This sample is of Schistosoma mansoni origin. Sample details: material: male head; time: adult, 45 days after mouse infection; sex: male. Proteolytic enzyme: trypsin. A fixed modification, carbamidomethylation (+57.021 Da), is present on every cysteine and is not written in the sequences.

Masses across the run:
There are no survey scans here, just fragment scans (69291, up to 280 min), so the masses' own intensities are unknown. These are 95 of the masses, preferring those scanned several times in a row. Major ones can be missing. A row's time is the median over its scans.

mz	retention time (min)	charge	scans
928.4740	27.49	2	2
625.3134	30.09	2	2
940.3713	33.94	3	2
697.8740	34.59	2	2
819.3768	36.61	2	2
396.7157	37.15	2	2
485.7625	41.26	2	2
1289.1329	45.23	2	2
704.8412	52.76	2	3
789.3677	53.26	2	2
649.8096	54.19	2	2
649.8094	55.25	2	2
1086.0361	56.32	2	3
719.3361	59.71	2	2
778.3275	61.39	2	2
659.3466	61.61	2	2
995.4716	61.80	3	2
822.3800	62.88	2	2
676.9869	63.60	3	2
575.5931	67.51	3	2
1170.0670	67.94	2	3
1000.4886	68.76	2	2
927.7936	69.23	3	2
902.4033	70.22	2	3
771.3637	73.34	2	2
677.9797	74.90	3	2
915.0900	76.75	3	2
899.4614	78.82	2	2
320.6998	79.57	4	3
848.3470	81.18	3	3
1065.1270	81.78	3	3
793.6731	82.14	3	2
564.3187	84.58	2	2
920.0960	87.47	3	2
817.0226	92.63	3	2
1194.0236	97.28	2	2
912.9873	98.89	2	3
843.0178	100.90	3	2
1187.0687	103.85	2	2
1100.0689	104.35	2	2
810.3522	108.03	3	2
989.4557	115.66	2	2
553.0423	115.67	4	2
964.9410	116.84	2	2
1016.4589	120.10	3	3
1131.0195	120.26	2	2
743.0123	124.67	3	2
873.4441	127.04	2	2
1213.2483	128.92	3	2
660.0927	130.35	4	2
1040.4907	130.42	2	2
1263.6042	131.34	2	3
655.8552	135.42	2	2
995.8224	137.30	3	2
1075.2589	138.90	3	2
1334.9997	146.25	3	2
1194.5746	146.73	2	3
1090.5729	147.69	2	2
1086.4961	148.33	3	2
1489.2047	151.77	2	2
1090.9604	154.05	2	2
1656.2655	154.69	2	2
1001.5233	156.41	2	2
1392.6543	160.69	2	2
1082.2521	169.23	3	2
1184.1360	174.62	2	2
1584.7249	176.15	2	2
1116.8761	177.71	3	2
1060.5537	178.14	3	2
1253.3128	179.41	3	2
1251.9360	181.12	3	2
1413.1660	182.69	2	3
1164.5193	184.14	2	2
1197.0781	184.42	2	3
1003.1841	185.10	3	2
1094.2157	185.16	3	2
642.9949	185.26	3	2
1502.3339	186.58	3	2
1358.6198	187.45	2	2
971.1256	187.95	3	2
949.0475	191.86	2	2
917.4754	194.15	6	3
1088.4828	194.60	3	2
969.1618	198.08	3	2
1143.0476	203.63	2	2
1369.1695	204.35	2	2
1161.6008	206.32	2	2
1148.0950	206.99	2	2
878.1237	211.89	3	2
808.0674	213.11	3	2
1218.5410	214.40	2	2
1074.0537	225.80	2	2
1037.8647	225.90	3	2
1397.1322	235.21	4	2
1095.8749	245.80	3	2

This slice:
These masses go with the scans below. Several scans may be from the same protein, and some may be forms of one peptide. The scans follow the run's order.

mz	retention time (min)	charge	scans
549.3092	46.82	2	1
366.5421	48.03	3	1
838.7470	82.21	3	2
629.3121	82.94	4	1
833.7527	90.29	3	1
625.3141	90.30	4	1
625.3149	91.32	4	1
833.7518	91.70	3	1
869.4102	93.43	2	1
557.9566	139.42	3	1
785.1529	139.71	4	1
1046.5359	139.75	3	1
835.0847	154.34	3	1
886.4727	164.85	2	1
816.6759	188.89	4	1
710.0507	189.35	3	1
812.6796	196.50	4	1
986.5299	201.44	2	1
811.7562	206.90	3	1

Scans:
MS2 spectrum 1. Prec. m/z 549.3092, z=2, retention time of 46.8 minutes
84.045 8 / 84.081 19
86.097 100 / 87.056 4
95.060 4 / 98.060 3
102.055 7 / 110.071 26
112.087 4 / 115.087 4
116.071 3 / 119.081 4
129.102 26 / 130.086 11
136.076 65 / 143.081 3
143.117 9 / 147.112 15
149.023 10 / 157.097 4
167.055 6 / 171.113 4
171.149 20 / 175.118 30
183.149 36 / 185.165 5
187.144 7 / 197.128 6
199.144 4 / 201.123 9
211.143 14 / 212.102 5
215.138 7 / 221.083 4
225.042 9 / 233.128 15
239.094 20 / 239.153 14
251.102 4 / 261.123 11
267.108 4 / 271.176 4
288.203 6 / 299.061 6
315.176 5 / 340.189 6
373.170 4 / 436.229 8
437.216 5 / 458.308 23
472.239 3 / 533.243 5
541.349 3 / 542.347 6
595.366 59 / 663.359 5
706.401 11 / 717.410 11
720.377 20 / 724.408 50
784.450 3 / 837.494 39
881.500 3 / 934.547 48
Likeliest peptide: YPIEHGIIR, probability 99%
Source protein: Actin, putative (G4LW08)
Ion assignments:
84.045 8 = imm. E-H2O / 84.081 19 = ?
86.097 100 = imm. L/I / 87.056 4 = ?
95.060 4 = ? / 98.060 3 = ?
102.055 7 = imm. E / 110.071 26 = imm. H
112.087 4 = imm. R-NH3 / 115.087 4 = ?
116.071 3 = ? / 119.081 4 = ?
129.102 26 = ? / 130.086 11 = ?
136.076 65 = imm. Y / 143.081 3 = ?
143.117 9 = internal GI-CO / 147.112 15 = ?
149.023 10 = ? / 157.097 4 = ?
167.055 6 = ? / 171.113 4 = internal GI
171.149 20 = ? / 175.118 30 = y1
183.149 36 = internal PI-CO / 185.165 5 = ?
187.144 7 = ? / 197.128 6 = ?
199.144 4 = ? / 201.123 9 = ?
211.143 14 = internal PI / 212.102 5 = ?
215.138 7 = ? / 221.083 4 = ?
225.042 9 = ? / 233.128 15 = a2
239.094 20 = ? / 239.153 14 = ?
251.102 4 = ? / 261.123 11 = b2
267.108 4 = internal EH / 271.176 4 = y2-NH3
288.203 6 = y2 / 299.061 6 = ?
315.176 5 = ? / 340.189 6 = internal PIE
373.170 4 = ? / 436.229 8 = ?
437.216 5 = internal IEHG / 458.308 23 = y4
472.239 3 = ? / 533.243 5 = ?
541.349 3 = ? / 542.347 6 = ?
595.366 59 = y5 / 663.359 5 = ?
706.401 11 = y6-H2O / 717.410 11 = ?
720.377 20 = ? / 724.408 50 = y6
784.450 3 = ? / 837.494 39 = y7
881.500 3 = ? / 934.547 48 = y8

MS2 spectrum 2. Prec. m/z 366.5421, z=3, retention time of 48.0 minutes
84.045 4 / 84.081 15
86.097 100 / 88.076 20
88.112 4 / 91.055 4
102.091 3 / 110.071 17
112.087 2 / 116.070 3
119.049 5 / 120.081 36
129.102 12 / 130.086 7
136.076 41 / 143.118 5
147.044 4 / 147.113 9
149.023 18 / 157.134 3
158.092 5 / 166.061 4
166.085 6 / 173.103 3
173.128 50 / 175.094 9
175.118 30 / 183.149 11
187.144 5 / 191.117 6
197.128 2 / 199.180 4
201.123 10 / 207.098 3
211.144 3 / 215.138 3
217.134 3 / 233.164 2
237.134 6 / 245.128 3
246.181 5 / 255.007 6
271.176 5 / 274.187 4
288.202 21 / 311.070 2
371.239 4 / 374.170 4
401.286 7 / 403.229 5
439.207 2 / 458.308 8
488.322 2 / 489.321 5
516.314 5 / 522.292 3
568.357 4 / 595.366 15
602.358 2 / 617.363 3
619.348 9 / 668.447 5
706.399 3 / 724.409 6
The same neutral mass as scan 1, at another charge. Shared peaks include that scan's y1, y2, y4, y5 and y6.
Likeliest peptide: YPIEHGIIR, probability 99%
Source protein: Actin, putative (G4LW08)
Ion assignments:
84.045 4 = imm. E-H2O / 84.081 15 = ?
86.097 100 = imm. L/I / 88.076 20 = ?
88.112 4 = ? / 91.055 4 = ?
102.091 3 = ? / 110.071 17 = imm. H
112.087 2 = imm. R-NH3 / 116.070 3 = ?
119.049 5 = ? / 120.081 36 = ?
129.102 12 = ? / 130.086 7 = ?
136.076 41 = imm. Y / 143.118 5 = ?
147.044 4 = ? / 147.113 9 = ?
149.023 18 = ? / 157.134 3 = ?
158.092 5 = y1-NH3 / 166.061 4 = ?
166.085 6 = ? / 173.103 3 = ?
173.128 50 = ? / 175.094 9 = ?
175.118 30 = y1 / 183.149 11 = internal PI-CO
187.144 5 = ? / 191.117 6 = ?
197.128 2 = ? / 199.180 4 = ?
201.123 10 = ? / 207.098 3 = ?
211.144 3 = internal PI / 215.138 3 = ?
217.134 3 = ? / 233.164 2 = ?
237.134 6 = ? / 245.128 3 = ?
246.181 5 = ? / 255.007 6 = ?
271.176 5 = y2-NH3 / 274.187 4 = ?
288.202 21 = y2 / 311.070 2 = ?
371.239 4 = ? / 374.170 4 = ?
401.286 7 = y3 / 403.229 5 = ?
439.207 2 = ? / 458.308 8 = y4
488.322 2 = ? / 489.321 5 = ?
516.314 5 = ? / 522.292 3 = ?
568.357 4 = ? / 595.366 15 = y5
602.358 2 = ? / 617.363 3 = ?
619.348 9 = ? / 668.447 5 = ?
706.399 3 = y6-H2O / 724.409 6 = y6

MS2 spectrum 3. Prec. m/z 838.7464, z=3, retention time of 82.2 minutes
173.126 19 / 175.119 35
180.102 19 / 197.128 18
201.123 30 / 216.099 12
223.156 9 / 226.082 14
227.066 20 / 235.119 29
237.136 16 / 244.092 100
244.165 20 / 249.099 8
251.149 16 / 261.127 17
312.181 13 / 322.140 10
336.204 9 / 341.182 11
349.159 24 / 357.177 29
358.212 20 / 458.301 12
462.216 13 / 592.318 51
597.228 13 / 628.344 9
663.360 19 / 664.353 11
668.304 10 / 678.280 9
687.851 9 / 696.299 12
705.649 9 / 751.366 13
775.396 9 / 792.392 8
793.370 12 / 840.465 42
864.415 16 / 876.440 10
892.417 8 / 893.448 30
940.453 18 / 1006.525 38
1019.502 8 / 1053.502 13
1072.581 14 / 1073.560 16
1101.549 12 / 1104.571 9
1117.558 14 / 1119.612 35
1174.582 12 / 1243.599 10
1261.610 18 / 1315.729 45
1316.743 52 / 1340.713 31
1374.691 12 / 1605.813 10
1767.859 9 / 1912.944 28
Likeliest peptide: DQLM(+15.99)VNSEEHPVLLTEAPHNPK, probability 99%
Source protein: Actin, putative (G4LW08)
Ion assignments:
173.126 19 = ? / 175.119 35 = ?
180.102 19 = ? / 197.128 18 = ?
201.123 30 = ? / 216.099 12 = a2
223.156 9 = ? / 226.082 14 = b2-H2O
227.066 20 = b2-NH3 / 235.119 29 = ?
237.136 16 = ? / 244.092 100 = b2
244.165 20 = y2 / 249.099 8 = ?
251.149 16 = ? / 261.127 17 = ?
312.181 13 = ? / 322.140 10 = ?
336.204 9 = ? / 341.182 11 = y3-NH3
349.159 24 = internal PHN / 357.177 29 = b3
358.212 20 = y3 / 458.301 12 = ?
462.216 13 = ? / 592.318 51 = y5
597.228 13 = ? / 628.344 9 = ?
663.360 19 = y6 / 664.353 11 = ?
668.304 10 = ? / 678.280 9 = ?
687.851 9 = ? / 696.299 12 = ?
705.649 9 = ? / 751.366 13 = ?
775.396 9 = ? / 792.392 8 = y7
793.370 12 = ? / 840.465 42 = ?
864.415 16 = ? / 876.440 10 = ?
892.417 8 = ? / 893.448 30 = y8
940.453 18 = ? / 1006.525 38 = y9
1019.502 8 = ? / 1053.502 13 = ?
1072.581 14 = ? / 1073.560 16 = ?
1101.549 12 = ? / 1104.571 9 = ?
1117.558 14 = ? / 1119.612 35 = y10
1174.582 12 = ? / 1243.599 10 = ?
1261.610 18 = ? / 1315.729 45 = y12
1316.743 52 = ? / 1340.713 31 = ?
1374.691 12 = ? / 1605.813 10 = ?
1767.859 9 = ? / 1912.944 28 = ?

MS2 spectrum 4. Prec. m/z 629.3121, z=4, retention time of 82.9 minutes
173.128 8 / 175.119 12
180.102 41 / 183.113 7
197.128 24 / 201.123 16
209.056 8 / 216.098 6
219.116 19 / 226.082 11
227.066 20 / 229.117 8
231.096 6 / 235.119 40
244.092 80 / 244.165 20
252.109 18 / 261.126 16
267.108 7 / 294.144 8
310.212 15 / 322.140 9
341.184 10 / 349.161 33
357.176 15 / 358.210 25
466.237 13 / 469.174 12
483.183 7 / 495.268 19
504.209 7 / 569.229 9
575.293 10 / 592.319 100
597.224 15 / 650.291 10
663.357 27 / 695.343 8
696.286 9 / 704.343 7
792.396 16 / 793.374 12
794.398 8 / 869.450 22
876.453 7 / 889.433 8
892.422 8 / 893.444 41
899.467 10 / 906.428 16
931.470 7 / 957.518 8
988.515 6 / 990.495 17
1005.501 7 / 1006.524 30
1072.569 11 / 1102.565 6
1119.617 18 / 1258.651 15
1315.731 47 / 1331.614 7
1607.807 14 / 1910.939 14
Same neutral mass as scan 3, in a different charge state. Recurring here: scan 3's y3, y5, y6, y7, y8, y9, y10 and y12.
Likeliest peptide: DQLM(+15.99)VNSEEHPVLLTEAPHNPK, probability 99%
Source protein: Actin, putative (G4LW08)
Ion assignments:
173.128 8 = ? / 175.119 12 = ?
180.102 41 = ? / 183.113 7 = ?
197.128 24 = internal PV / 201.123 16 = ?
209.056 8 = ? / 216.098 6 = a2
219.116 19 = ? / 226.082 11 = b2-H2O
227.066 20 = b2-NH3 / 229.117 8 = ?
231.096 6 = internal TE / 235.119 40 = internal HP
244.092 80 = b2 / 244.165 20 = y2
252.109 18 = internal HN / 261.126 16 = internal LM(+15.99)
267.108 7 = internal EH / 294.144 8 = ?
310.212 15 = internal PVL / 322.140 9 = ?
341.184 10 = y3-NH3 / 349.161 33 = internal PHN
357.176 15 = b3 / 358.210 25 = y3
466.237 13 = ? / 469.174 12 = ?
483.183 7 = internal SEEH / 495.268 19 = y4
504.209 7 = b4 / 569.229 9 = ?
575.293 10 = y5-NH3 / 592.319 100 = y5
597.224 15 = ? / 650.291 10 = ?
663.357 27 = y6 / 695.343 8 = ?
696.286 9 = ? / 704.343 7 = ?
792.396 16 = y7 / 793.374 12 = ?
794.398 8 = ? / 869.450 22 = ?
876.453 7 = ? / 889.433 8 = ?
892.422 8 = ? / 893.444 41 = y8
899.467 10 = y16²⁺ / 906.428 16 = ?
931.470 7 = ? / 957.518 8 = ?
988.515 6 = y9-H2O / 990.495 17 = ?
1005.501 7 = ? / 1006.524 30 = y9
1072.569 11 = ? / 1102.565 6 = ?
1119.617 18 = y10 / 1258.651 15 = ?
1315.731 47 = y12 / 1331.614 7 = b12-CH4SO
1607.807 14 = ? / 1910.939 14 = ?

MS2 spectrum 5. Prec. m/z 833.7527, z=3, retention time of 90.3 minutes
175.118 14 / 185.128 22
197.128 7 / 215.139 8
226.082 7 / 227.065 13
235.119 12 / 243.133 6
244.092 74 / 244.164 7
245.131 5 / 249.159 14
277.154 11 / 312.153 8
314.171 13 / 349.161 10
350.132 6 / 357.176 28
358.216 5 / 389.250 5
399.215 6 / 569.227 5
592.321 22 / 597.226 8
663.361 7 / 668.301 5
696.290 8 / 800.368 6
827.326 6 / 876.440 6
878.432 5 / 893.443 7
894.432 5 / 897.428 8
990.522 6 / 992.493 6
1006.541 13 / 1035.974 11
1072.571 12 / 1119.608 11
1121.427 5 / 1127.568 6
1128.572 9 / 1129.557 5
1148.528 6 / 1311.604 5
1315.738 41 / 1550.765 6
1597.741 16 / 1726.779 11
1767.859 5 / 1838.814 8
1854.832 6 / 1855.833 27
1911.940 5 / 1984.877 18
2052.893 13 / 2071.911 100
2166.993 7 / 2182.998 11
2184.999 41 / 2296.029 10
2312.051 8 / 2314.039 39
Likeliest peptide: DQLMVNSEEHPVLLTEAPHNPK picked at isotope +1, probability 80%; or DQLMVN(+0.98)SEEHPVLLTEAPHNPK, probability 5%
The 1 Da shift has two readings: isotope or deamidation.
Source protein: Actin, putative (G4LW08)
Ion assignments for the leading candidate:
175.118 14 = ? / 185.128 22 = ?
197.128 7 = ? / 215.139 8 = ?
226.082 7 = b2-H2O / 227.065 13 = b2-NH3
235.119 12 = ? / 243.133 6 = ?
244.092 74 = b2 / 244.164 7 = y2
245.131 5 = ? / 249.159 14 = ?
277.154 11 = ? / 312.153 8 = ?
314.171 13 = ? / 349.161 10 = internal PHN
350.132 6 = ? / 357.176 28 = b3
358.216 5 = ? / 389.250 5 = ?
399.215 6 = ? / 569.227 5 = ?
592.321 22 = y5 / 597.226 8 = ?
663.361 7 = y6 / 668.301 5 = ?
696.290 8 = ? / 800.368 6 = ?
827.326 6 = ? / 876.440 6 = ?
878.432 5 = ? / 893.443 7 = y8
894.432 5 = ? / 897.428 8 = ?
990.522 6 = ? / 992.493 6 = ?
1006.541 13 = y9 / 1035.974 11 = ?
1072.571 12 = ? / 1119.608 11 = y10
1121.427 5 = ? / 1127.568 6 = ?
1128.572 9 = ? / 1129.557 5 = ?
1148.528 6 = ? / 1311.604 5 = ?
1315.738 41 = y12 / 1550.765 6 = ?
1597.741 16 = ? / 1726.779 11 = ?
1767.859 5 = ? / 1838.814 8 = ?
1854.832 6 = ? / 1855.833 27 = ?
1911.940 5 = y17 / 1984.877 18 = ?
2052.893 13 = ? / 2071.911 100 = ?
2166.993 7 = ? / 2182.998 11 = ?
2184.999 41 = ? / 2296.029 10 = ?
2312.051 8 = ? / 2314.039 39 = ?

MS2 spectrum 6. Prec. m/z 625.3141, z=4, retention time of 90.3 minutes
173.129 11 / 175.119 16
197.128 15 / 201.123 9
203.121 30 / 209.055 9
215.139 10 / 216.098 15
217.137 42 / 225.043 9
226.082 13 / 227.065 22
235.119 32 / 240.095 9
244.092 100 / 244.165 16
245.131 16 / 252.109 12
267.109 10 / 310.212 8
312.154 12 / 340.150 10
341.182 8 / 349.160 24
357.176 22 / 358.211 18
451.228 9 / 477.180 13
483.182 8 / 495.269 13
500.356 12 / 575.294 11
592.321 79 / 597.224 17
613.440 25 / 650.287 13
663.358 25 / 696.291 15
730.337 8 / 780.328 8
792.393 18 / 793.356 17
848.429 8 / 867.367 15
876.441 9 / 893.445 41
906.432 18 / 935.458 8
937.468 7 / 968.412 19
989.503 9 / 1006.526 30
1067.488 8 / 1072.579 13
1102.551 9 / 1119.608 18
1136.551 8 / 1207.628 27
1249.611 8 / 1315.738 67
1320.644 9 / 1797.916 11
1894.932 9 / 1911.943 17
Relative to scan 3, this peptide measures about 15.99 Da lighter. Shared peaks include scan 3's y3, y5, y6, y7, y8, y9, y10 and y12.
Likeliest peptide: DQLMVNSEEHPVLLTEAPHNPK, probability 99%
Source protein: Actin, putative (G4LW08)
Ion assignments:
173.129 11 = ? / 175.119 16 = ?
197.128 15 = internal PV / 201.123 9 = ?
203.121 30 = ? / 209.055 9 = ?
215.139 10 = internal LT / 216.098 15 = a2
217.137 42 = internal LM-CO / 225.043 9 = ?
226.082 13 = b2-H2O / 227.065 22 = b2-NH3
235.119 32 = internal HP / 240.095 9 = ?
244.092 100 = b2 / 244.165 16 = y2
245.131 16 = internal LM / 252.109 12 = internal HN
267.109 10 = internal EH / 310.212 8 = internal PVL
312.154 12 = ? / 340.150 10 = b3-NH3
341.182 8 = y3-NH3 / 349.160 24 = internal PHN
357.176 22 = b3 / 358.211 18 = y3
451.228 9 = ? / 477.180 13 = ?
483.182 8 = internal SEEH / 495.269 13 = y4
500.356 12 = ? / 575.294 11 = y5-NH3
592.321 79 = y5 / 597.224 17 = ?
613.440 25 = ? / 650.287 13 = ?
663.358 25 = y6 / 696.291 15 = ?
730.337 8 = ? / 780.328 8 = ?
792.393 18 = y7 / 793.356 17 = ?
848.429 8 = ? / 867.367 15 = ?
876.441 9 = ? / 893.445 41 = y8
906.432 18 = ? / 935.458 8 = ?
937.468 7 = ? / 968.412 19 = ?
989.503 9 = y9-NH3 / 1006.526 30 = y9
1067.488 8 = ? / 1072.579 13 = ?
1102.551 9 = ? / 1119.608 18 = y10
1136.551 8 = ? / 1207.628 27 = ?
1249.611 8 = prec²⁺ / 1315.738 67 = y12
1320.644 9 = ? / 1797.916 11 = y16
1894.932 9 = y17-NH3 / 1911.943 17 = y17

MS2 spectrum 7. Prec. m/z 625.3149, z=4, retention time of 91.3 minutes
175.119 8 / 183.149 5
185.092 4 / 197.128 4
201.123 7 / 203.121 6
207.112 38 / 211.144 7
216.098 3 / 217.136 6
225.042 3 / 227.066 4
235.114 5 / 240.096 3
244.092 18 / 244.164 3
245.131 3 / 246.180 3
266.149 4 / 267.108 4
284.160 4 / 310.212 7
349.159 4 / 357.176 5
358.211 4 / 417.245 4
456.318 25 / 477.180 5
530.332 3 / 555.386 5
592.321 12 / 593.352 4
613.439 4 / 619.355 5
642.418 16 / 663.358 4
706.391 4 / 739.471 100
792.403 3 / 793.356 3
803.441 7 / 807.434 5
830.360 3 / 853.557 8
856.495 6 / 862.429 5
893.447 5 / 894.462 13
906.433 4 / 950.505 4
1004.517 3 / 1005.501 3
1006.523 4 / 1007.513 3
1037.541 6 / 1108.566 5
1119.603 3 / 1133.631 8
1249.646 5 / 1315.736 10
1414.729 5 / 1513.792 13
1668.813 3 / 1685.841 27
The same precursor as scan 6. Shared peaks include that scan's y3, y5, y6, y7, y8, y9, y10 and y12.
Likeliest peptide: DQLMVNSEEHPVLLTEAPHNPK, probability 99%
Source protein: Actin, putative (G4LW08)
Ion assignments:
175.119 8 = ? / 183.149 5 = ?
185.092 4 = ? / 197.128 4 = ?
201.123 7 = ? / 203.121 6 = ?
207.112 38 = ? / 211.144 7 = ?
216.098 3 = a2 / 217.136 6 = ?
225.042 3 = ? / 227.066 4 = b2-NH3
235.114 5 = ? / 240.096 3 = ?
244.092 18 = b2 / 244.164 3 = y2
245.131 3 = ? / 246.180 3 = ?
266.149 4 = ? / 267.108 4 = ?
284.160 4 = ? / 310.212 7 = ?
349.159 4 = ? / 357.176 5 = b3
358.211 4 = y3 / 417.245 4 = ?
456.318 25 = ? / 477.180 5 = ?
530.332 3 = ? / 555.386 5 = ?
592.321 12 = y5 / 593.352 4 = ?
613.439 4 = ? / 619.355 5 = ?
642.418 16 = ? / 663.358 4 = y6
706.391 4 = ? / 739.471 100 = ?
792.403 3 = y7 / 793.356 3 = ?
803.441 7 = ? / 807.434 5 = ?
830.360 3 = ? / 853.557 8 = ?
856.495 6 = ? / 862.429 5 = ?
893.447 5 = y8 / 894.462 13 = ?
906.433 4 = ? / 950.505 4 = ?
1004.517 3 = ? / 1005.501 3 = ?
1006.523 4 = y9 / 1007.513 3 = ?
1037.541 6 = ? / 1108.566 5 = ?
1119.603 3 = y10 / 1133.631 8 = ?
1249.646 5 = ? / 1315.736 10 = y12
1414.729 5 = ? / 1513.792 13 = ?
1668.813 3 = ? / 1685.841 27 = ?

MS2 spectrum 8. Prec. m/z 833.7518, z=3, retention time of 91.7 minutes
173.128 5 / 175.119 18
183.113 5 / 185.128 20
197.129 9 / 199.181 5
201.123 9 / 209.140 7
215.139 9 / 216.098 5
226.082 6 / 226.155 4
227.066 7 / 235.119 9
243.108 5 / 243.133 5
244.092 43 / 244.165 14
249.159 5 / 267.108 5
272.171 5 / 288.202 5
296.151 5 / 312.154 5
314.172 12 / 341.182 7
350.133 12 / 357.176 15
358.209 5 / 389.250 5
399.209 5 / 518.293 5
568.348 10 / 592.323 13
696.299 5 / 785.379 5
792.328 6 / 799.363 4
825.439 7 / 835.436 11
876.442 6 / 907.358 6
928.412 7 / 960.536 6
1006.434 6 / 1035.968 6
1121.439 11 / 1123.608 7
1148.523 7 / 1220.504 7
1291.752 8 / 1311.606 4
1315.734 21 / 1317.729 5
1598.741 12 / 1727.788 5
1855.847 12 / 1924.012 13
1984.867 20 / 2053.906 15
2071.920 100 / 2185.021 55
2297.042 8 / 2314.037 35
Likeliest peptide: DQLMVNSEEHPVLLTEAPHNPK picked at isotope +1, probability 85%
Source protein: Actin, putative (G4LW08)
Ion assignments:
173.128 5 = ? / 175.119 18 = ?
183.113 5 = ? / 185.128 20 = ?
197.129 9 = ? / 199.181 5 = ?
201.123 9 = ? / 209.140 7 = ?
215.139 9 = ? / 216.098 5 = a2
226.082 6 = b2-H2O / 226.155 4 = y2-H2O
227.066 7 = b2-NH3 / 235.119 9 = ?
243.108 5 = ? / 243.133 5 = ?
244.092 43 = b2 / 244.165 14 = y2
249.159 5 = ? / 267.108 5 = ?
272.171 5 = ? / 288.202 5 = ?
296.151 5 = ? / 312.154 5 = ?
314.172 12 = ? / 341.182 7 = y3-NH3
350.133 12 = ? / 357.176 15 = b3
358.209 5 = y3 / 389.250 5 = ?
399.209 5 = ? / 518.293 5 = ?
568.348 10 = ? / 592.323 13 = y5
696.299 5 = ? / 785.379 5 = ?
792.328 6 = ? / 799.363 4 = ?
825.439 7 = ? / 835.436 11 = ?
876.442 6 = ? / 907.358 6 = ?
928.412 7 = ? / 960.536 6 = ?
1006.434 6 = ? / 1035.968 6 = ?
1121.439 11 = ? / 1123.608 7 = ?
1148.523 7 = ? / 1220.504 7 = ?
1291.752 8 = ? / 1311.606 4 = ?
1315.734 21 = y12 / 1317.729 5 = ?
1598.741 12 = ? / 1727.788 5 = ?
1855.847 12 = ? / 1924.012 13 = ?
1984.867 20 = ? / 2053.906 15 = ?
2071.920 100 = ? / 2185.021 55 = ?
2297.042 8 = ? / 2314.037 35 = ?

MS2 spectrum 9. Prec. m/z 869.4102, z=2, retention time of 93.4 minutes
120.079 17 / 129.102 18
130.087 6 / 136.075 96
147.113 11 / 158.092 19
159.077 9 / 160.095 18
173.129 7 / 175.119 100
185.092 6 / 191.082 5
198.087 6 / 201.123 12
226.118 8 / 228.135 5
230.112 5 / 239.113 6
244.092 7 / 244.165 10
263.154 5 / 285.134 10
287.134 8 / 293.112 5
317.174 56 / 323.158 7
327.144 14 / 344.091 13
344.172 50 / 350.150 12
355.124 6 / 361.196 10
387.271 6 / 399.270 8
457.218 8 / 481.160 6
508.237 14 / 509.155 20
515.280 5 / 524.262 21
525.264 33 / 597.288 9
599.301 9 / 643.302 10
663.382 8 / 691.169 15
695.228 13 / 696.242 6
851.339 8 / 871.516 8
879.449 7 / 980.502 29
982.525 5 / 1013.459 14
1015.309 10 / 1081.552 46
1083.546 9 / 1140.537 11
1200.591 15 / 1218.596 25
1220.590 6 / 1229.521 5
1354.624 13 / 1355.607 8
Likeliest peptide: EGADFHTTSEFEIVR, probability 99%
Source protein: Actin, putative (G4LW08)
Ion assignments:
120.079 17 = imm. F / 129.102 18 = ?
130.087 6 = ? / 136.075 96 = ?
147.113 11 = ? / 158.092 19 = y1-NH3
159.077 9 = a2 / 160.095 18 = ?
173.129 7 = ? / 175.119 100 = y1
185.092 6 = ? / 191.082 5 = ?
198.087 6 = ? / 201.123 12 = ?
226.118 8 = ? / 228.135 5 = ?
230.112 5 = a3 / 239.113 6 = ?
244.092 7 = internal GAD / 244.165 10 = ?
263.154 5 = ? / 285.134 10 = ?
287.134 8 = ? / 293.112 5 = ?
317.174 56 = ? / 323.158 7 = ?
327.144 14 = ? / 344.091 13 = ?
344.172 50 = ? / 350.150 12 = ?
355.124 6 = b4-H2O / 361.196 10 = ?
387.271 6 = y3 / 399.270 8 = ?
457.218 8 = ? / 481.160 6 = ?
508.237 14 = ? / 509.155 20 = ?
515.280 5 = ? / 524.262 21 = ?
525.264 33 = ? / 597.288 9 = ?
599.301 9 = ? / 643.302 10 = ?
663.382 8 = y5 / 691.169 15 = ?
695.228 13 = ? / 696.242 6 = ?
851.339 8 = ? / 871.516 8 = ?
879.449 7 = y7 / 980.502 29 = y8
982.525 5 = ? / 1013.459 14 = ?
1015.309 10 = ? / 1081.552 46 = y9
1083.546 9 = ? / 1140.537 11 = ?
1200.591 15 = y10-H2O / 1218.596 25 = ?
1220.590 6 = ? / 1229.521 5 = ?
1354.624 13 = ? / 1355.607 8 = ?

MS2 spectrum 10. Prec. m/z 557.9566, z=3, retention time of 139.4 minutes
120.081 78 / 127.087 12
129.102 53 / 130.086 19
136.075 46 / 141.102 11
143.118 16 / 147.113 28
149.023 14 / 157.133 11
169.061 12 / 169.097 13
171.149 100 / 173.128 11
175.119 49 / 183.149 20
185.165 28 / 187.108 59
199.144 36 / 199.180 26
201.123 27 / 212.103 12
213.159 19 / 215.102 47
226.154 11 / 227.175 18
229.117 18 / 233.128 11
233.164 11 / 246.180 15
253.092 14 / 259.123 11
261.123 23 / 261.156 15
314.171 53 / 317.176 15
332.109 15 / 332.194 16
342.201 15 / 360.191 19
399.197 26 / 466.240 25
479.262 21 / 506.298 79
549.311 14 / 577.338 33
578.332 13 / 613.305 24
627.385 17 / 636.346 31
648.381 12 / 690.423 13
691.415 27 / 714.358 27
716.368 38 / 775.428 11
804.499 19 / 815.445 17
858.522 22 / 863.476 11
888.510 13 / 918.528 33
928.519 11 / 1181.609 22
Likeliest peptide: VVVDTDDLVGFLHDK, probability 90%
Source protein: XPG_I_2 domain-containing protein (A0A3Q0KLS1)
Ion assignments:
120.081 78 = imm. F / 127.087 12 = ?
129.102 53 = y1-H2O / 130.086 19 = y1-NH3
136.075 46 = ? / 141.102 11 = ?
143.118 16 = ? / 147.113 28 = y1
149.023 14 = ? / 157.133 11 = ?
169.061 12 = ? / 169.097 13 = ?
171.149 100 = a2 / 173.128 11 = ?
175.119 49 = ? / 183.149 20 = ?
185.165 28 = ? / 187.108 59 = ?
199.144 36 = b2 / 199.180 26 = ?
201.123 27 = ? / 212.103 12 = ?
213.159 19 = ? / 215.102 47 = ?
226.154 11 = ? / 227.175 18 = ?
229.117 18 = ? / 233.128 11 = ?
233.164 11 = ? / 246.180 15 = ?
253.092 14 = ? / 259.123 11 = ?
261.123 23 = ? / 261.156 15 = ?
314.171 53 = internal VVD / 317.176 15 = ?
332.109 15 = internal DTD / 332.194 16 = ?
342.201 15 = ? / 360.191 19 = ?
399.197 26 = y3 / 466.240 25 = ?
479.262 21 = ? / 506.298 79 = ?
549.311 14 = ? / 577.338 33 = ?
578.332 13 = ? / 613.305 24 = ?
627.385 17 = ? / 636.346 31 = ?
648.381 12 = ? / 690.423 13 = ?
691.415 27 = ? / 714.358 27 = ?
716.368 38 = y6 / 775.428 11 = ?
804.499 19 = ? / 815.445 17 = y7
858.522 22 = ? / 863.476 11 = ?
888.510 13 = ? / 918.528 33 = ?
928.519 11 = y8 / 1181.609 22 = ?

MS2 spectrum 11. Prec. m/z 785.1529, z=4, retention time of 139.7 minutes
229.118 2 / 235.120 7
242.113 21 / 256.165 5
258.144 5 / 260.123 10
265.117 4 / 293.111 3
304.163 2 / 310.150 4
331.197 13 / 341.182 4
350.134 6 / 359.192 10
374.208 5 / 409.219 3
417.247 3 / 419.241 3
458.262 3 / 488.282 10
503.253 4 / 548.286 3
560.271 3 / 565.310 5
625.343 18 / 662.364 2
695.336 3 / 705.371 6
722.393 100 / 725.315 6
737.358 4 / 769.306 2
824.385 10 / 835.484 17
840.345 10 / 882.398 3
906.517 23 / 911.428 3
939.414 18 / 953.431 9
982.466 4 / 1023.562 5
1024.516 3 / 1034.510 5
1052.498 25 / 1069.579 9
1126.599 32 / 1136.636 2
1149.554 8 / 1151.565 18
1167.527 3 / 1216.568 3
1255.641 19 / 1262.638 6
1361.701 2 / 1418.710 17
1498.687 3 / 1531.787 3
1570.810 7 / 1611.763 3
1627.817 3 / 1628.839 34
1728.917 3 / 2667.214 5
Likeliest peptide: TTGVVLDSGDGVTHAVPIYEGYALPHAIER, probability 99%
Source protein: Actin, putative (G4LW08)
Ion assignments:
229.118 2 = internal LD / 235.120 7 = internal PH
242.113 21 = b3-H2O / 256.165 5 = internal GVV
258.144 5 = internal TGV / 260.123 10 = b3
265.117 4 = internal YE-CO / 293.111 3 = internal YE
304.163 2 = y2 / 310.150 4 = internal THA
331.197 13 = a4 / 341.182 4 = b4-H2O
350.134 6 = internal YEG / 359.192 10 = b4
374.208 5 = internal PIY / 409.219 3 = internal VTHA
417.247 3 = y3 / 419.241 3 = internal ALPH
458.262 3 = b5 / 488.282 10 = y4
503.253 4 = internal PIYE / 548.286 3 = internal PHAIE
560.271 3 = internal PIYEG / 565.310 5 = ?
625.343 18 = y5 / 662.364 2 = ?
695.336 3 = ? / 705.371 6 = y6-NH3
722.393 100 = y6 / 725.315 6 = ?
737.358 4 = ? / 769.306 2 = ?
824.385 10 = ? / 835.484 17 = y7
840.345 10 = ? / 882.398 3 = ?
906.517 23 = y8 / 911.428 3 = ?
939.414 18 = ? / 953.431 9 = ?
982.466 4 = ? / 1023.562 5 = ?
1024.516 3 = ? / 1034.510 5 = ?
1052.498 25 = ? / 1069.579 9 = y9
1126.599 32 = y10 / 1136.636 2 = ?
1149.554 8 = ? / 1151.565 18 = ?
1167.527 3 = ? / 1216.568 3 = ?
1255.641 19 = y11 / 1262.638 6 = ?
1361.701 2 = ? / 1418.710 17 = y12
1498.687 3 = ? / 1531.787 3 = y13
1570.810 7 = ? / 1611.763 3 = ?
1627.817 3 = ? / 1628.839 34 = y14
1728.917 3 = ? / 2667.214 5 = ?

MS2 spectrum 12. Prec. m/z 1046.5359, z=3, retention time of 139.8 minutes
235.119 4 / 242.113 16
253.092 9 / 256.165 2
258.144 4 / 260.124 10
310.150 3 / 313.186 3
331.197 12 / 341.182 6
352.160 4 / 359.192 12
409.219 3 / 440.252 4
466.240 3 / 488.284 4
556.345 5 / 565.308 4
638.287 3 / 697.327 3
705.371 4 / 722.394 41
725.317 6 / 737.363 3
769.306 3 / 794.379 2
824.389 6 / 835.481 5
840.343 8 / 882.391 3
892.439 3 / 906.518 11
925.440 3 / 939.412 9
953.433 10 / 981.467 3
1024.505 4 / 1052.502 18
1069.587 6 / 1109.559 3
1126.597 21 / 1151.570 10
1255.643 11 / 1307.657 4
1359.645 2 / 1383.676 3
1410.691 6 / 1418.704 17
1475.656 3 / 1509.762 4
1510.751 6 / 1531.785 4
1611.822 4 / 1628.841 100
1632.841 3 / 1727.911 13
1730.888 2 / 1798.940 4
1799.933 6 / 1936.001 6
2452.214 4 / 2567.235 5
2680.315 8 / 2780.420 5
The same neutral mass as scan 11, in a different charge state and at about the same time. Shared peaks include that scan's y7, y8, y9, y10, y11, y12, y13 and y14.
Likeliest peptide: TTGVVLDSGDGVTHAVPIYEGYALPHAIER, probability 99%
Source protein: Actin, putative (G4LW08)
Ion assignments:
235.119 4 = internal PH / 242.113 16 = b3-H2O
253.092 9 = ? / 256.165 2 = internal GVV
258.144 4 = internal TGV / 260.124 10 = b3
310.150 3 = internal THA / 313.186 3 = ?
331.197 12 = a4 / 341.182 6 = b4-H2O
352.160 4 = ? / 359.192 12 = b4
409.219 3 = internal VTHA / 440.252 4 = b5-H2O
466.240 3 = ? / 488.284 4 = y4
556.345 5 = ? / 565.308 4 = ?
638.287 3 = ? / 697.327 3 = ?
705.371 4 = y6-NH3 / 722.394 41 = y6
725.317 6 = ? / 737.363 3 = ?
769.306 3 = ? / 794.379 2 = ?
824.389 6 = ? / 835.481 5 = y7
840.343 8 = ? / 882.391 3 = ?
892.439 3 = ? / 906.518 11 = y8
925.440 3 = ? / 939.412 9 = ?
953.433 10 = ? / 981.467 3 = ?
1024.505 4 = ? / 1052.502 18 = ?
1069.587 6 = y9 / 1109.559 3 = y10-NH3
1126.597 21 = y10 / 1151.570 10 = ?
1255.643 11 = y11 / 1307.657 4 = ?
1359.645 2 = ? / 1383.676 3 = ?
1410.691 6 = b15 / 1418.704 17 = y12
1475.656 3 = ? / 1509.762 4 = b16
1510.751 6 = ? / 1531.785 4 = y13
1611.822 4 = y14-NH3 / 1628.841 100 = y14
1632.841 3 = ? / 1727.911 13 = y15
1730.888 2 = ? / 1798.940 4 = y16
1799.933 6 = y16 isotope / 1936.001 6 = y17
2452.214 4 = y23 / 2567.235 5 = y24
2680.315 8 = y25 / 2780.420 5 = ?

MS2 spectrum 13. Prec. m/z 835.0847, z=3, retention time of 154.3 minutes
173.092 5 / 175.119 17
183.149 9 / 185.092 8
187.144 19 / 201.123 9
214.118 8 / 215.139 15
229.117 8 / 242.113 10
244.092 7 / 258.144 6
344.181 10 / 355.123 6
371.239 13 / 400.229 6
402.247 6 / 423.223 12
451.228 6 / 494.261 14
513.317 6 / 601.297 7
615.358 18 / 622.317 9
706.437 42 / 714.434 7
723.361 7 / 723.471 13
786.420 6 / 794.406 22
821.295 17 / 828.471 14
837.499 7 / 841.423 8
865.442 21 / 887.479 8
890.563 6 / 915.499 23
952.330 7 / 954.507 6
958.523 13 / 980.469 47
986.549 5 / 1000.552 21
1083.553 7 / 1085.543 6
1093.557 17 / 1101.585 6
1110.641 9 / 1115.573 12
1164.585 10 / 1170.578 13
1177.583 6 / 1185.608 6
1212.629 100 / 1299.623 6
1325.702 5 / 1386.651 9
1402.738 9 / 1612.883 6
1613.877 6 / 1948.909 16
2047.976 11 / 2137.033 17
Likeliest peptide: VEAM(+15.99)EALASYPLPDGSTLEIGPAR, probability 90%
Source protein: Actin, putative (G4LW08)
Ion assignments:
173.092 5 = ? / 175.119 17 = y1
183.149 9 = ? / 185.092 8 = ?
187.144 19 = ? / 201.123 9 = a2
214.118 8 = ? / 215.139 15 = ?
229.117 8 = b2 / 242.113 10 = ?
244.092 7 = ? / 258.144 6 = ?
344.181 10 = internal TLE / 355.123 6 = ?
371.239 13 = ? / 400.229 6 = y4
402.247 6 = ? / 423.223 12 = internal PLPD
451.228 6 = ? / 494.261 14 = ?
513.317 6 = y5 / 601.297 7 = ?
615.358 18 = ? / 622.317 9 = ?
706.437 42 = ? / 714.434 7 = ?
723.361 7 = ? / 723.471 13 = ?
786.420 6 = ? / 794.406 22 = ?
821.295 17 = ? / 828.471 14 = ?
837.499 7 = ? / 841.423 8 = ?
865.442 21 = ? / 887.479 8 = ?
890.563 6 = ? / 915.499 23 = ?
952.330 7 = ? / 954.507 6 = ?
958.523 13 = ? / 980.469 47 = ?
986.549 5 = ? / 1000.552 21 = y10
1083.553 7 = ? / 1085.543 6 = ?
1093.557 17 = y21-H2O²⁺ / 1101.585 6 = ?
1110.641 9 = ? / 1115.573 12 = y11
1164.585 10 = ? / 1170.578 13 = ?
1177.583 6 = ? / 1185.608 6 = ?
1212.629 100 = y12 / 1299.623 6 = ?
1325.702 5 = y13 / 1386.651 9 = ?
1402.738 9 = ? / 1612.883 6 = ?
1613.877 6 = ? / 1948.909 16 = ?
2047.976 11 = ? / 2137.033 17 = ?

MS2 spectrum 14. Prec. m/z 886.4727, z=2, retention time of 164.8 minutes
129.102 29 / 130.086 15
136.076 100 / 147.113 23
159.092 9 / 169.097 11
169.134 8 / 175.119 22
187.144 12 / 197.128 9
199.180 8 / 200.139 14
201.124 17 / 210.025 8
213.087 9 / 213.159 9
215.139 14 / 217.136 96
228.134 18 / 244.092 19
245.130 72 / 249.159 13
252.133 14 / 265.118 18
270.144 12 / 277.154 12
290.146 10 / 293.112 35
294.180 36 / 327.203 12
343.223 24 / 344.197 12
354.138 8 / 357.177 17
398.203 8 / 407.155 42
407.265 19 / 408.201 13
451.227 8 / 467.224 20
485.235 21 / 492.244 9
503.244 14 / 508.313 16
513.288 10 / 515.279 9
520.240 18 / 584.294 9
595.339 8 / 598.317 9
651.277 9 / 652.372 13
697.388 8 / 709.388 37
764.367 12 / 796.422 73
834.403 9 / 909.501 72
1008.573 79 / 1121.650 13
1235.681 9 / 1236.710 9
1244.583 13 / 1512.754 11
Likeliest peptide: MLYENIVLSGGSTLFK, probability 99%
Source protein: Actin, putative (G4LW08)
Ion assignments:
129.102 29 = y1-H2O / 130.086 15 = y1-NH3
136.076 100 = imm. Y / 147.113 23 = y1
159.092 9 = ? / 169.097 11 = ?
169.134 8 = ? / 175.119 22 = ?
187.144 12 = internal TL-CO / 197.128 9 = internal TL-H2O
199.180 8 = ? / 200.139 14 = internal NI-CO
201.124 17 = internal LS / 210.025 8 = ?
213.087 9 = ? / 213.159 9 = internal IV
215.139 14 = internal TL / 217.136 96 = a2
228.134 18 = internal NI / 244.092 19 = internal EN
245.130 72 = b2 / 249.159 13 = ?
252.133 14 = ? / 265.118 18 = internal YE-CO
270.144 12 = ? / 277.154 12 = y2-NH3
290.146 10 = ? / 293.112 35 = internal YE
294.180 36 = y2 / 327.203 12 = internal NIV
343.223 24 = ? / 344.197 12 = ?
354.138 8 = ? / 357.177 17 = internal ENI
398.203 8 = ? / 407.155 42 = internal YEN
407.265 19 = y3 / 408.201 13 = b3
451.227 8 = ? / 467.224 20 = ?
485.235 21 = ? / 492.244 9 = ?
503.244 14 = ? / 508.313 16 = y4
513.288 10 = ? / 515.279 9 = ?
520.240 18 = internal LYEN / 584.294 9 = ?
595.339 8 = y5 / 598.317 9 = ?
651.277 9 = b5 / 652.372 13 = y6
697.388 8 = ? / 709.388 37 = y7
764.367 12 = b6 / 796.422 73 = y8
834.403 9 = ? / 909.501 72 = y9
1008.573 79 = y10 / 1121.650 13 = y11
1235.681 9 = y12 / 1236.710 9 = ?
1244.583 13 = ? / 1512.754 11 = ?

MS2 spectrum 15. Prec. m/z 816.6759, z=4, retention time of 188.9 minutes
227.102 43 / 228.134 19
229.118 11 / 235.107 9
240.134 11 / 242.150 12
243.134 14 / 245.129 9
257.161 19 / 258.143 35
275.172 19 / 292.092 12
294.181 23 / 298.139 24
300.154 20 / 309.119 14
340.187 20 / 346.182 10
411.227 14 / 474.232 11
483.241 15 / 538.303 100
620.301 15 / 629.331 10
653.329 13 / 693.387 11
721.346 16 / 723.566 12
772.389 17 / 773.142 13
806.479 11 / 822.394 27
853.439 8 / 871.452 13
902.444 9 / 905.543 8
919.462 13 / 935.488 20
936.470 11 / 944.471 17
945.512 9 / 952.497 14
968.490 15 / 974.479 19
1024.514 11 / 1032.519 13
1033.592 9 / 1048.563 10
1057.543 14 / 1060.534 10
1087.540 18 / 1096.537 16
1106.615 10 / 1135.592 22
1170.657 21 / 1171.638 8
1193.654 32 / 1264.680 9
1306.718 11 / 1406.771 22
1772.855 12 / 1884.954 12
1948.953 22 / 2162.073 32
Likeliest peptide: APELLFRPDLM(+15.99)GQEYFGIHQVLAYAIQK, probability 90%
Source protein: Actin, putative (G4LW08)
Ion assignments:
227.102 43 = ? / 228.134 19 = ?
229.118 11 = ? / 235.107 9 = ?
240.134 11 = ? / 242.150 12 = ?
243.134 14 = ? / 245.129 9 = ?
257.161 19 = y2-H2O / 258.143 35 = y2-NH3
275.172 19 = y2 / 292.092 12 = ?
294.181 23 = ? / 298.139 24 = b3
300.154 20 = ? / 309.119 14 = ?
340.187 20 = ? / 346.182 10 = ?
411.227 14 = b4 / 474.232 11 = ?
483.241 15 = ? / 538.303 100 = ?
620.301 15 = ? / 629.331 10 = ?
653.329 13 = ? / 693.387 11 = y6
721.346 16 = ? / 723.566 12 = ?
772.389 17 = ? / 773.142 13 = ?
806.479 11 = y7 / 822.394 27 = ?
853.439 8 = ? / 871.452 13 = ?
902.444 9 = ? / 905.543 8 = y8
919.462 13 = ? / 935.488 20 = ?
936.470 11 = ? / 944.471 17 = ?
945.512 9 = y16-H2O²⁺ / 952.497 14 = ?
968.490 15 = ? / 974.479 19 = ?
1024.514 11 = ? / 1032.519 13 = y26³⁺
1033.592 9 = y9 / 1048.563 10 = ?
1057.543 14 = ? / 1060.534 10 = ?
1087.540 18 = ? / 1096.537 16 = ?
1106.615 10 = ? / 1135.592 22 = ?
1170.657 21 = y10 / 1171.638 8 = ?
1193.654 32 = ? / 1264.680 9 = ?
1306.718 11 = ? / 1406.771 22 = ?
1772.855 12 = ? / 1884.954 12 = ?
1948.953 22 = ? / 2162.073 32 = ?

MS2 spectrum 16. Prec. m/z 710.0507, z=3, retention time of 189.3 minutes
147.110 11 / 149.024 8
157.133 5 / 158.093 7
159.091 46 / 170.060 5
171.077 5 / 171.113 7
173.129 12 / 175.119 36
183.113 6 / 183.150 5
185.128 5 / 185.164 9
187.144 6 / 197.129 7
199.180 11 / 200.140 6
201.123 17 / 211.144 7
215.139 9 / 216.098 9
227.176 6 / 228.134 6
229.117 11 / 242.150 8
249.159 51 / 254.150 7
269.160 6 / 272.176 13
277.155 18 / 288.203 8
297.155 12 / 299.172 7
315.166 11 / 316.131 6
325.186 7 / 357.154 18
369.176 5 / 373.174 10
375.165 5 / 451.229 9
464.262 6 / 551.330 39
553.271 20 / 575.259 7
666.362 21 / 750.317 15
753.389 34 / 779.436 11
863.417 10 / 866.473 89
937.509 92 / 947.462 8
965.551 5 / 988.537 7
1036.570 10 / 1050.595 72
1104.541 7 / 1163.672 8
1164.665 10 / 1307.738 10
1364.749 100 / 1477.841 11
Likeliest peptide: LYSTWIGGSILASLDTFKR, probability 99%
Source protein: Actin, putative (G4LW08)
Ion assignments:
147.110 11 = ? / 149.024 8 = ?
157.133 5 = internal LA-CO / 158.093 7 = y1-NH3
159.091 46 = imm. W / 170.060 5 = ?
171.077 5 = ? / 171.113 7 = internal IG
173.129 12 = internal SI-CO / 175.119 36 = y1
183.113 6 = internal SI-H2O / 183.150 5 = ?
185.128 5 = internal LA / 185.164 9 = ?
187.144 6 = ? / 197.129 7 = ?
199.180 11 = internal IL-CO / 200.140 6 = ?
201.123 17 = internal SI / 211.144 7 = ?
215.139 9 = ? / 216.098 9 = ?
227.176 6 = internal IL / 228.134 6 = internal IGG
229.117 11 = internal LD / 242.150 8 = ?
249.159 51 = a2 / 254.150 7 = ?
269.160 6 = ? / 272.176 13 = ?
277.155 18 = b2 / 288.203 8 = ?
297.155 12 = ? / 299.172 7 = ?
315.166 11 = internal IGGS / 316.131 6 = ?
325.186 7 = ? / 357.154 18 = internal STW-H2O
369.176 5 = ? / 373.174 10 = ?
375.165 5 = internal STW / 451.229 9 = ?
464.262 6 = ? / 551.330 39 = y4
553.271 20 = ? / 575.259 7 = ?
666.362 21 = y5 / 750.317 15 = ?
753.389 34 = ? / 779.436 11 = y6
863.417 10 = ? / 866.473 89 = y7
937.509 92 = y8 / 947.462 8 = b9-H2O
965.551 5 = ? / 988.537 7 = ?
1036.570 10 = ? / 1050.595 72 = y9
1104.541 7 = ? / 1163.672 8 = y10
1164.665 10 = ? / 1307.738 10 = y12
1364.749 100 = y13 / 1477.841 11 = y14

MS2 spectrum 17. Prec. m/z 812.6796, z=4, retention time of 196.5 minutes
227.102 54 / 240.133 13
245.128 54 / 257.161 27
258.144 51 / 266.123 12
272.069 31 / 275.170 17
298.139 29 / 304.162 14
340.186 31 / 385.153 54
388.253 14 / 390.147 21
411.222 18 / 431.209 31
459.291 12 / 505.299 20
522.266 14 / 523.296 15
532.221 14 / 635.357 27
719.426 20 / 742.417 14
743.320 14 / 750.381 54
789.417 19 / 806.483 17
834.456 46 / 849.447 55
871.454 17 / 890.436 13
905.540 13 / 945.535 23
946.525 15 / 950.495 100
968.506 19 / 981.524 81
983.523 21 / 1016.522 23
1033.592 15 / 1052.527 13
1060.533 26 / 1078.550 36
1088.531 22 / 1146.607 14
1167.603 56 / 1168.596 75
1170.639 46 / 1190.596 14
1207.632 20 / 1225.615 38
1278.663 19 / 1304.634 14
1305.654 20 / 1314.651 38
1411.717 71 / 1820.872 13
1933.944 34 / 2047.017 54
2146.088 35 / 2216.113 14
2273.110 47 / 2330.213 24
Against scan 15, this peptide measures about 15.99 Da lighter. Recurring here: that scan's b3, b4, y2, y7, y8 and y9.
Likeliest peptide: APELLFRPDLMGQEYFGIHQVLAYAIQK, probability 90%
Source protein: Actin, putative (G4LW08)
Ion assignments:
227.102 54 = ? / 240.133 13 = ?
245.128 54 = ? / 257.161 27 = y2-H2O
258.144 51 = y2-NH3 / 266.123 12 = ?
272.069 31 = ? / 275.170 17 = y2
298.139 29 = b3 / 304.162 14 = ?
340.186 31 = ? / 385.153 54 = ?
388.253 14 = y3 / 390.147 21 = ?
411.222 18 = b4 / 431.209 31 = ?
459.291 12 = y4 / 505.299 20 = ?
522.266 14 = ? / 523.296 15 = ?
532.221 14 = ? / 635.357 27 = ?
719.426 20 = ? / 742.417 14 = ?
743.320 14 = ? / 750.381 54 = ?
789.417 19 = ? / 806.483 17 = y7
834.456 46 = ? / 849.447 55 = ?
871.454 17 = ? / 890.436 13 = ?
905.540 13 = y8 / 945.535 23 = ?
946.525 15 = ? / 950.495 100 = ?
968.506 19 = ? / 981.524 81 = ?
983.523 21 = ? / 1016.522 23 = ?
1033.592 15 = y9 / 1052.527 13 = ?
1060.533 26 = ? / 1078.550 36 = ?
1088.531 22 = ? / 1146.607 14 = ?
1167.603 56 = ? / 1168.596 75 = ?
1170.639 46 = ? / 1190.596 14 = ?
1207.632 20 = ? / 1225.615 38 = ?
1278.663 19 = ? / 1304.634 14 = ?
1305.654 20 = ? / 1314.651 38 = ?
1411.717 71 = ? / 1820.872 13 = ?
1933.944 34 = ? / 2047.017 54 = ?
2146.088 35 = ? / 2216.113 14 = ?
2273.110 47 = ? / 2330.213 24 = ?

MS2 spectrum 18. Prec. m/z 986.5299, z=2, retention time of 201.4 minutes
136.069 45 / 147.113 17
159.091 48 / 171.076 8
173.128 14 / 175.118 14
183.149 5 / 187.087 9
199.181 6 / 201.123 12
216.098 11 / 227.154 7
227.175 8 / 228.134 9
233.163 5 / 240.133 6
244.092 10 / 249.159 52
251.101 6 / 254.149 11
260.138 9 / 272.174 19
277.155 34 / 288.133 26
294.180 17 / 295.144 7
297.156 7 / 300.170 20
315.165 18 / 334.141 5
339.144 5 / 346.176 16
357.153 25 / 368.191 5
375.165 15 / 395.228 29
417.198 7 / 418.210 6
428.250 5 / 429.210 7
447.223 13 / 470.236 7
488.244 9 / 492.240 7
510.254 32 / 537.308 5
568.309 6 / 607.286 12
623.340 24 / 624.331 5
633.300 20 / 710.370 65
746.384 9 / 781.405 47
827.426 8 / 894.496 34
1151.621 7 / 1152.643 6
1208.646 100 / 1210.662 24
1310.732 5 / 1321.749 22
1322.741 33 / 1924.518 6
Against scan 16, the neutral mass is about 156.09 Da lighter. The peaks in common include that scan's b2. Moved by the same mass: scan 16's y6 to 623.34 (y5 here), y8 to 781.41 (y7 here), y9 to 894.50 (y8 here), y13 to 1208.65 (y12 here), y14 to 1321.75 (y13 here).
Likeliest peptide: LYSTWIGGSILASLDTFK, probability 90%
Source protein: Actin, putative (G4LW08)
Ion assignments:
136.069 45 = ? / 147.113 17 = y1
159.091 48 = imm. W / 171.076 8 = ?
173.128 14 = internal SI-CO / 175.118 14 = ?
183.149 5 = ? / 187.087 9 = ?
199.181 6 = internal IL-CO / 201.123 12 = internal SI
216.098 11 = ? / 227.154 7 = ?
227.175 8 = internal IL / 228.134 9 = internal IGG
233.163 5 = ? / 240.133 6 = ?
244.092 10 = ? / 249.159 52 = a2
251.101 6 = internal YS / 254.149 11 = ?
260.138 9 = internal TW-CO / 272.174 19 = internal WI-CO
277.155 34 = b2 / 288.133 26 = internal TW
294.180 17 = y2 / 295.144 7 = ?
297.156 7 = ? / 300.170 20 = internal WI
315.165 18 = internal IGGS / 334.141 5 = ?
339.144 5 = ? / 346.176 16 = b3-H2O
357.153 25 = internal STW-H2O / 368.191 5 = ?
375.165 15 = internal STW / 395.228 29 = y3
417.198 7 = internal SLDT / 418.210 6 = ?
428.250 5 = ? / 429.210 7 = ?
447.223 13 = b4-H2O / 470.236 7 = ?
488.244 9 = ? / 492.240 7 = y4-H2O
510.254 32 = y4 / 537.308 5 = ?
568.309 6 = ? / 607.286 12 = ?
623.340 24 = y5 / 624.331 5 = ?
633.300 20 = b5-H2O / 710.370 65 = y6
746.384 9 = b6-H2O / 781.405 47 = y7
827.426 8 = ? / 894.496 34 = y8
1151.621 7 = y11 / 1152.643 6 = ?
1208.646 100 = y12 / 1210.662 24 = ?
1310.732 5 = ? / 1321.749 22 = y13
1322.741 33 = y13 isotope / 1924.518 6 = ?

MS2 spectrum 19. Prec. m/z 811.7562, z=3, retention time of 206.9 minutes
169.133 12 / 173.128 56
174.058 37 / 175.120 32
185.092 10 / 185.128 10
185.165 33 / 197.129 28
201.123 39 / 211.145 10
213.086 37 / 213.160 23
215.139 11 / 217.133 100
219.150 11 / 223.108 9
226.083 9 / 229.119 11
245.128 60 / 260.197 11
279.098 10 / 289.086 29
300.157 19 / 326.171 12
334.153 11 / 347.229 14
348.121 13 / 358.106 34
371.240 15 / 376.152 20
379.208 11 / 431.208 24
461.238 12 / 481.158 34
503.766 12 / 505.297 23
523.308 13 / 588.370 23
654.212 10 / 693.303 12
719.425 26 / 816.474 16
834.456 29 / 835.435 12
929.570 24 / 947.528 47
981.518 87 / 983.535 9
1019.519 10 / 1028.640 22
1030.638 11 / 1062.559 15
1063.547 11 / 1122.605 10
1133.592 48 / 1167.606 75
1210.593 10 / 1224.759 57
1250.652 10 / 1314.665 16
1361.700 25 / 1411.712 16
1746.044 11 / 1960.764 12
Likeliest peptide: (+42.01)-MDSYDVITNQPVVIDIGTGILK, probability 90%
Source protein: Actin, putative (G4LW08)
Ion assignments:
169.133 12 = ? / 173.128 56 = ?
174.058 37 = b1 / 175.120 32 = ?
185.092 10 = ? / 185.128 10 = ?
185.165 33 = ? / 197.129 28 = ?
201.123 39 = ? / 211.145 10 = ?
213.086 37 = ? / 213.160 23 = ?
215.139 11 = ? / 217.133 100 = ?
219.150 11 = ? / 223.108 9 = ?
226.083 9 = ? / 229.119 11 = ?
245.128 60 = ? / 260.197 11 = y2
279.098 10 = ? / 289.086 29 = b2
300.157 19 = ? / 326.171 12 = ?
334.153 11 = ? / 347.229 14 = ?
348.121 13 = a3 / 358.106 34 = b3-H2O
371.240 15 = ? / 376.152 20 = ?
379.208 11 = ? / 431.208 24 = ?
461.238 12 = ? / 481.158 34 = ?
503.766 12 = ? / 505.297 23 = ?
523.308 13 = ? / 588.370 23 = y6
654.212 10 = b5 / 693.303 12 = ?
719.425 26 = ? / 816.474 16 = y8
834.456 29 = ? / 835.435 12 = ?
929.570 24 = y9 / 947.528 47 = ?
981.518 87 = ? / 983.535 9 = ?
1019.519 10 = ? / 1028.640 22 = y10
1030.638 11 = ? / 1062.559 15 = ?
1063.547 11 = ? / 1122.605 10 = ?
1133.592 48 = ? / 1167.606 75 = ?
1210.593 10 = ? / 1224.759 57 = y12
1250.652 10 = ? / 1314.665 16 = ?
1361.700 25 = ? / 1411.712 16 = ?
1746.044 11 = ? / 1960.764 12 = ?
Likely also present: VLPFWFDTISASIK [z=2] - 213.16 = b2, 347.23 = y3, 505.30 = y5, 834.46 = y8, 1167.61 = y10

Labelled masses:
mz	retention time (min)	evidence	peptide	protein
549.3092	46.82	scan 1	YPIEHGIIR	Actin, putative (G4LW08)
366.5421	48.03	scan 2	YPIEHGIIR	Actin, putative (G4LW08)
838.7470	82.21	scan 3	DQLM(+15.99)VNSEEHPVLLTEAPHNPK	Actin, putative (G4LW08)
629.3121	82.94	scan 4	DQLM(+15.99)VNSEEHPVLLTEAPHNPK	Actin, putative (G4LW08)
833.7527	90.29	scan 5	DQLMVNSEEHPVLLTEAPHNPK picked at isotope +1 (uncertain)	Actin, putative (G4LW08)
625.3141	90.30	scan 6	DQLMVNSEEHPVLLTEAPHNPK	Actin, putative (G4LW08)
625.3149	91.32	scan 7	DQLMVNSEEHPVLLTEAPHNPK	Actin, putative (G4LW08)
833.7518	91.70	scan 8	DQLMVNSEEHPVLLTEAPHNPK picked at isotope +1	Actin, putative (G4LW08)
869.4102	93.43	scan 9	EGADFHTTSEFEIVR	Actin, putative (G4LW08)
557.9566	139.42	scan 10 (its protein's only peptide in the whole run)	VVVDTDDLVGFLHDK	XPG_I_2 domain-containing protein (A0A3Q0KLS1) (rests on one peptide)
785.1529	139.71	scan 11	TTGVVLDSGDGVTHAVPIYEGYALPHAIER	Actin, putative (G4LW08)
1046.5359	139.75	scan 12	TTGVVLDSGDGVTHAVPIYEGYALPHAIER	Actin, putative (G4LW08)
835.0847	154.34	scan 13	VEAM(+15.99)EALASYPLPDGSTLEIGPAR	Actin, putative (G4LW08)
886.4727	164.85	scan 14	MLYENIVLSGGSTLFK	Actin, putative (G4LW08)
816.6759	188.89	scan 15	APELLFRPDLM(+15.99)GQEYFGIHQVLAYAIQK	Actin, putative (G4LW08)
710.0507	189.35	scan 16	LYSTWIGGSILASLDTFKR	Actin, putative (G4LW08)
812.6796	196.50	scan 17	APELLFRPDLMGQEYFGIHQVLAYAIQK	Actin, putative (G4LW08)
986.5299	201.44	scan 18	LYSTWIGGSILASLDTFK	Actin, putative (G4LW08)
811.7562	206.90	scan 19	(+42.01)-MDSYDVITNQPVVIDIGTGILK	Actin, putative (G4LW08)

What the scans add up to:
- Scans 1, 2, 3, 4, 5, 6, 7, 8, 9, 11, 12, 13, 14, 15, 16, 17, 18 and 19: 10 peptides of Actin, putative (G4LW08). These scans cover residues 1-22, 73-81, 97-118, 153-182, 201-215, 231-254, 257-284, 292-307 and 336-354 of its 375 residues.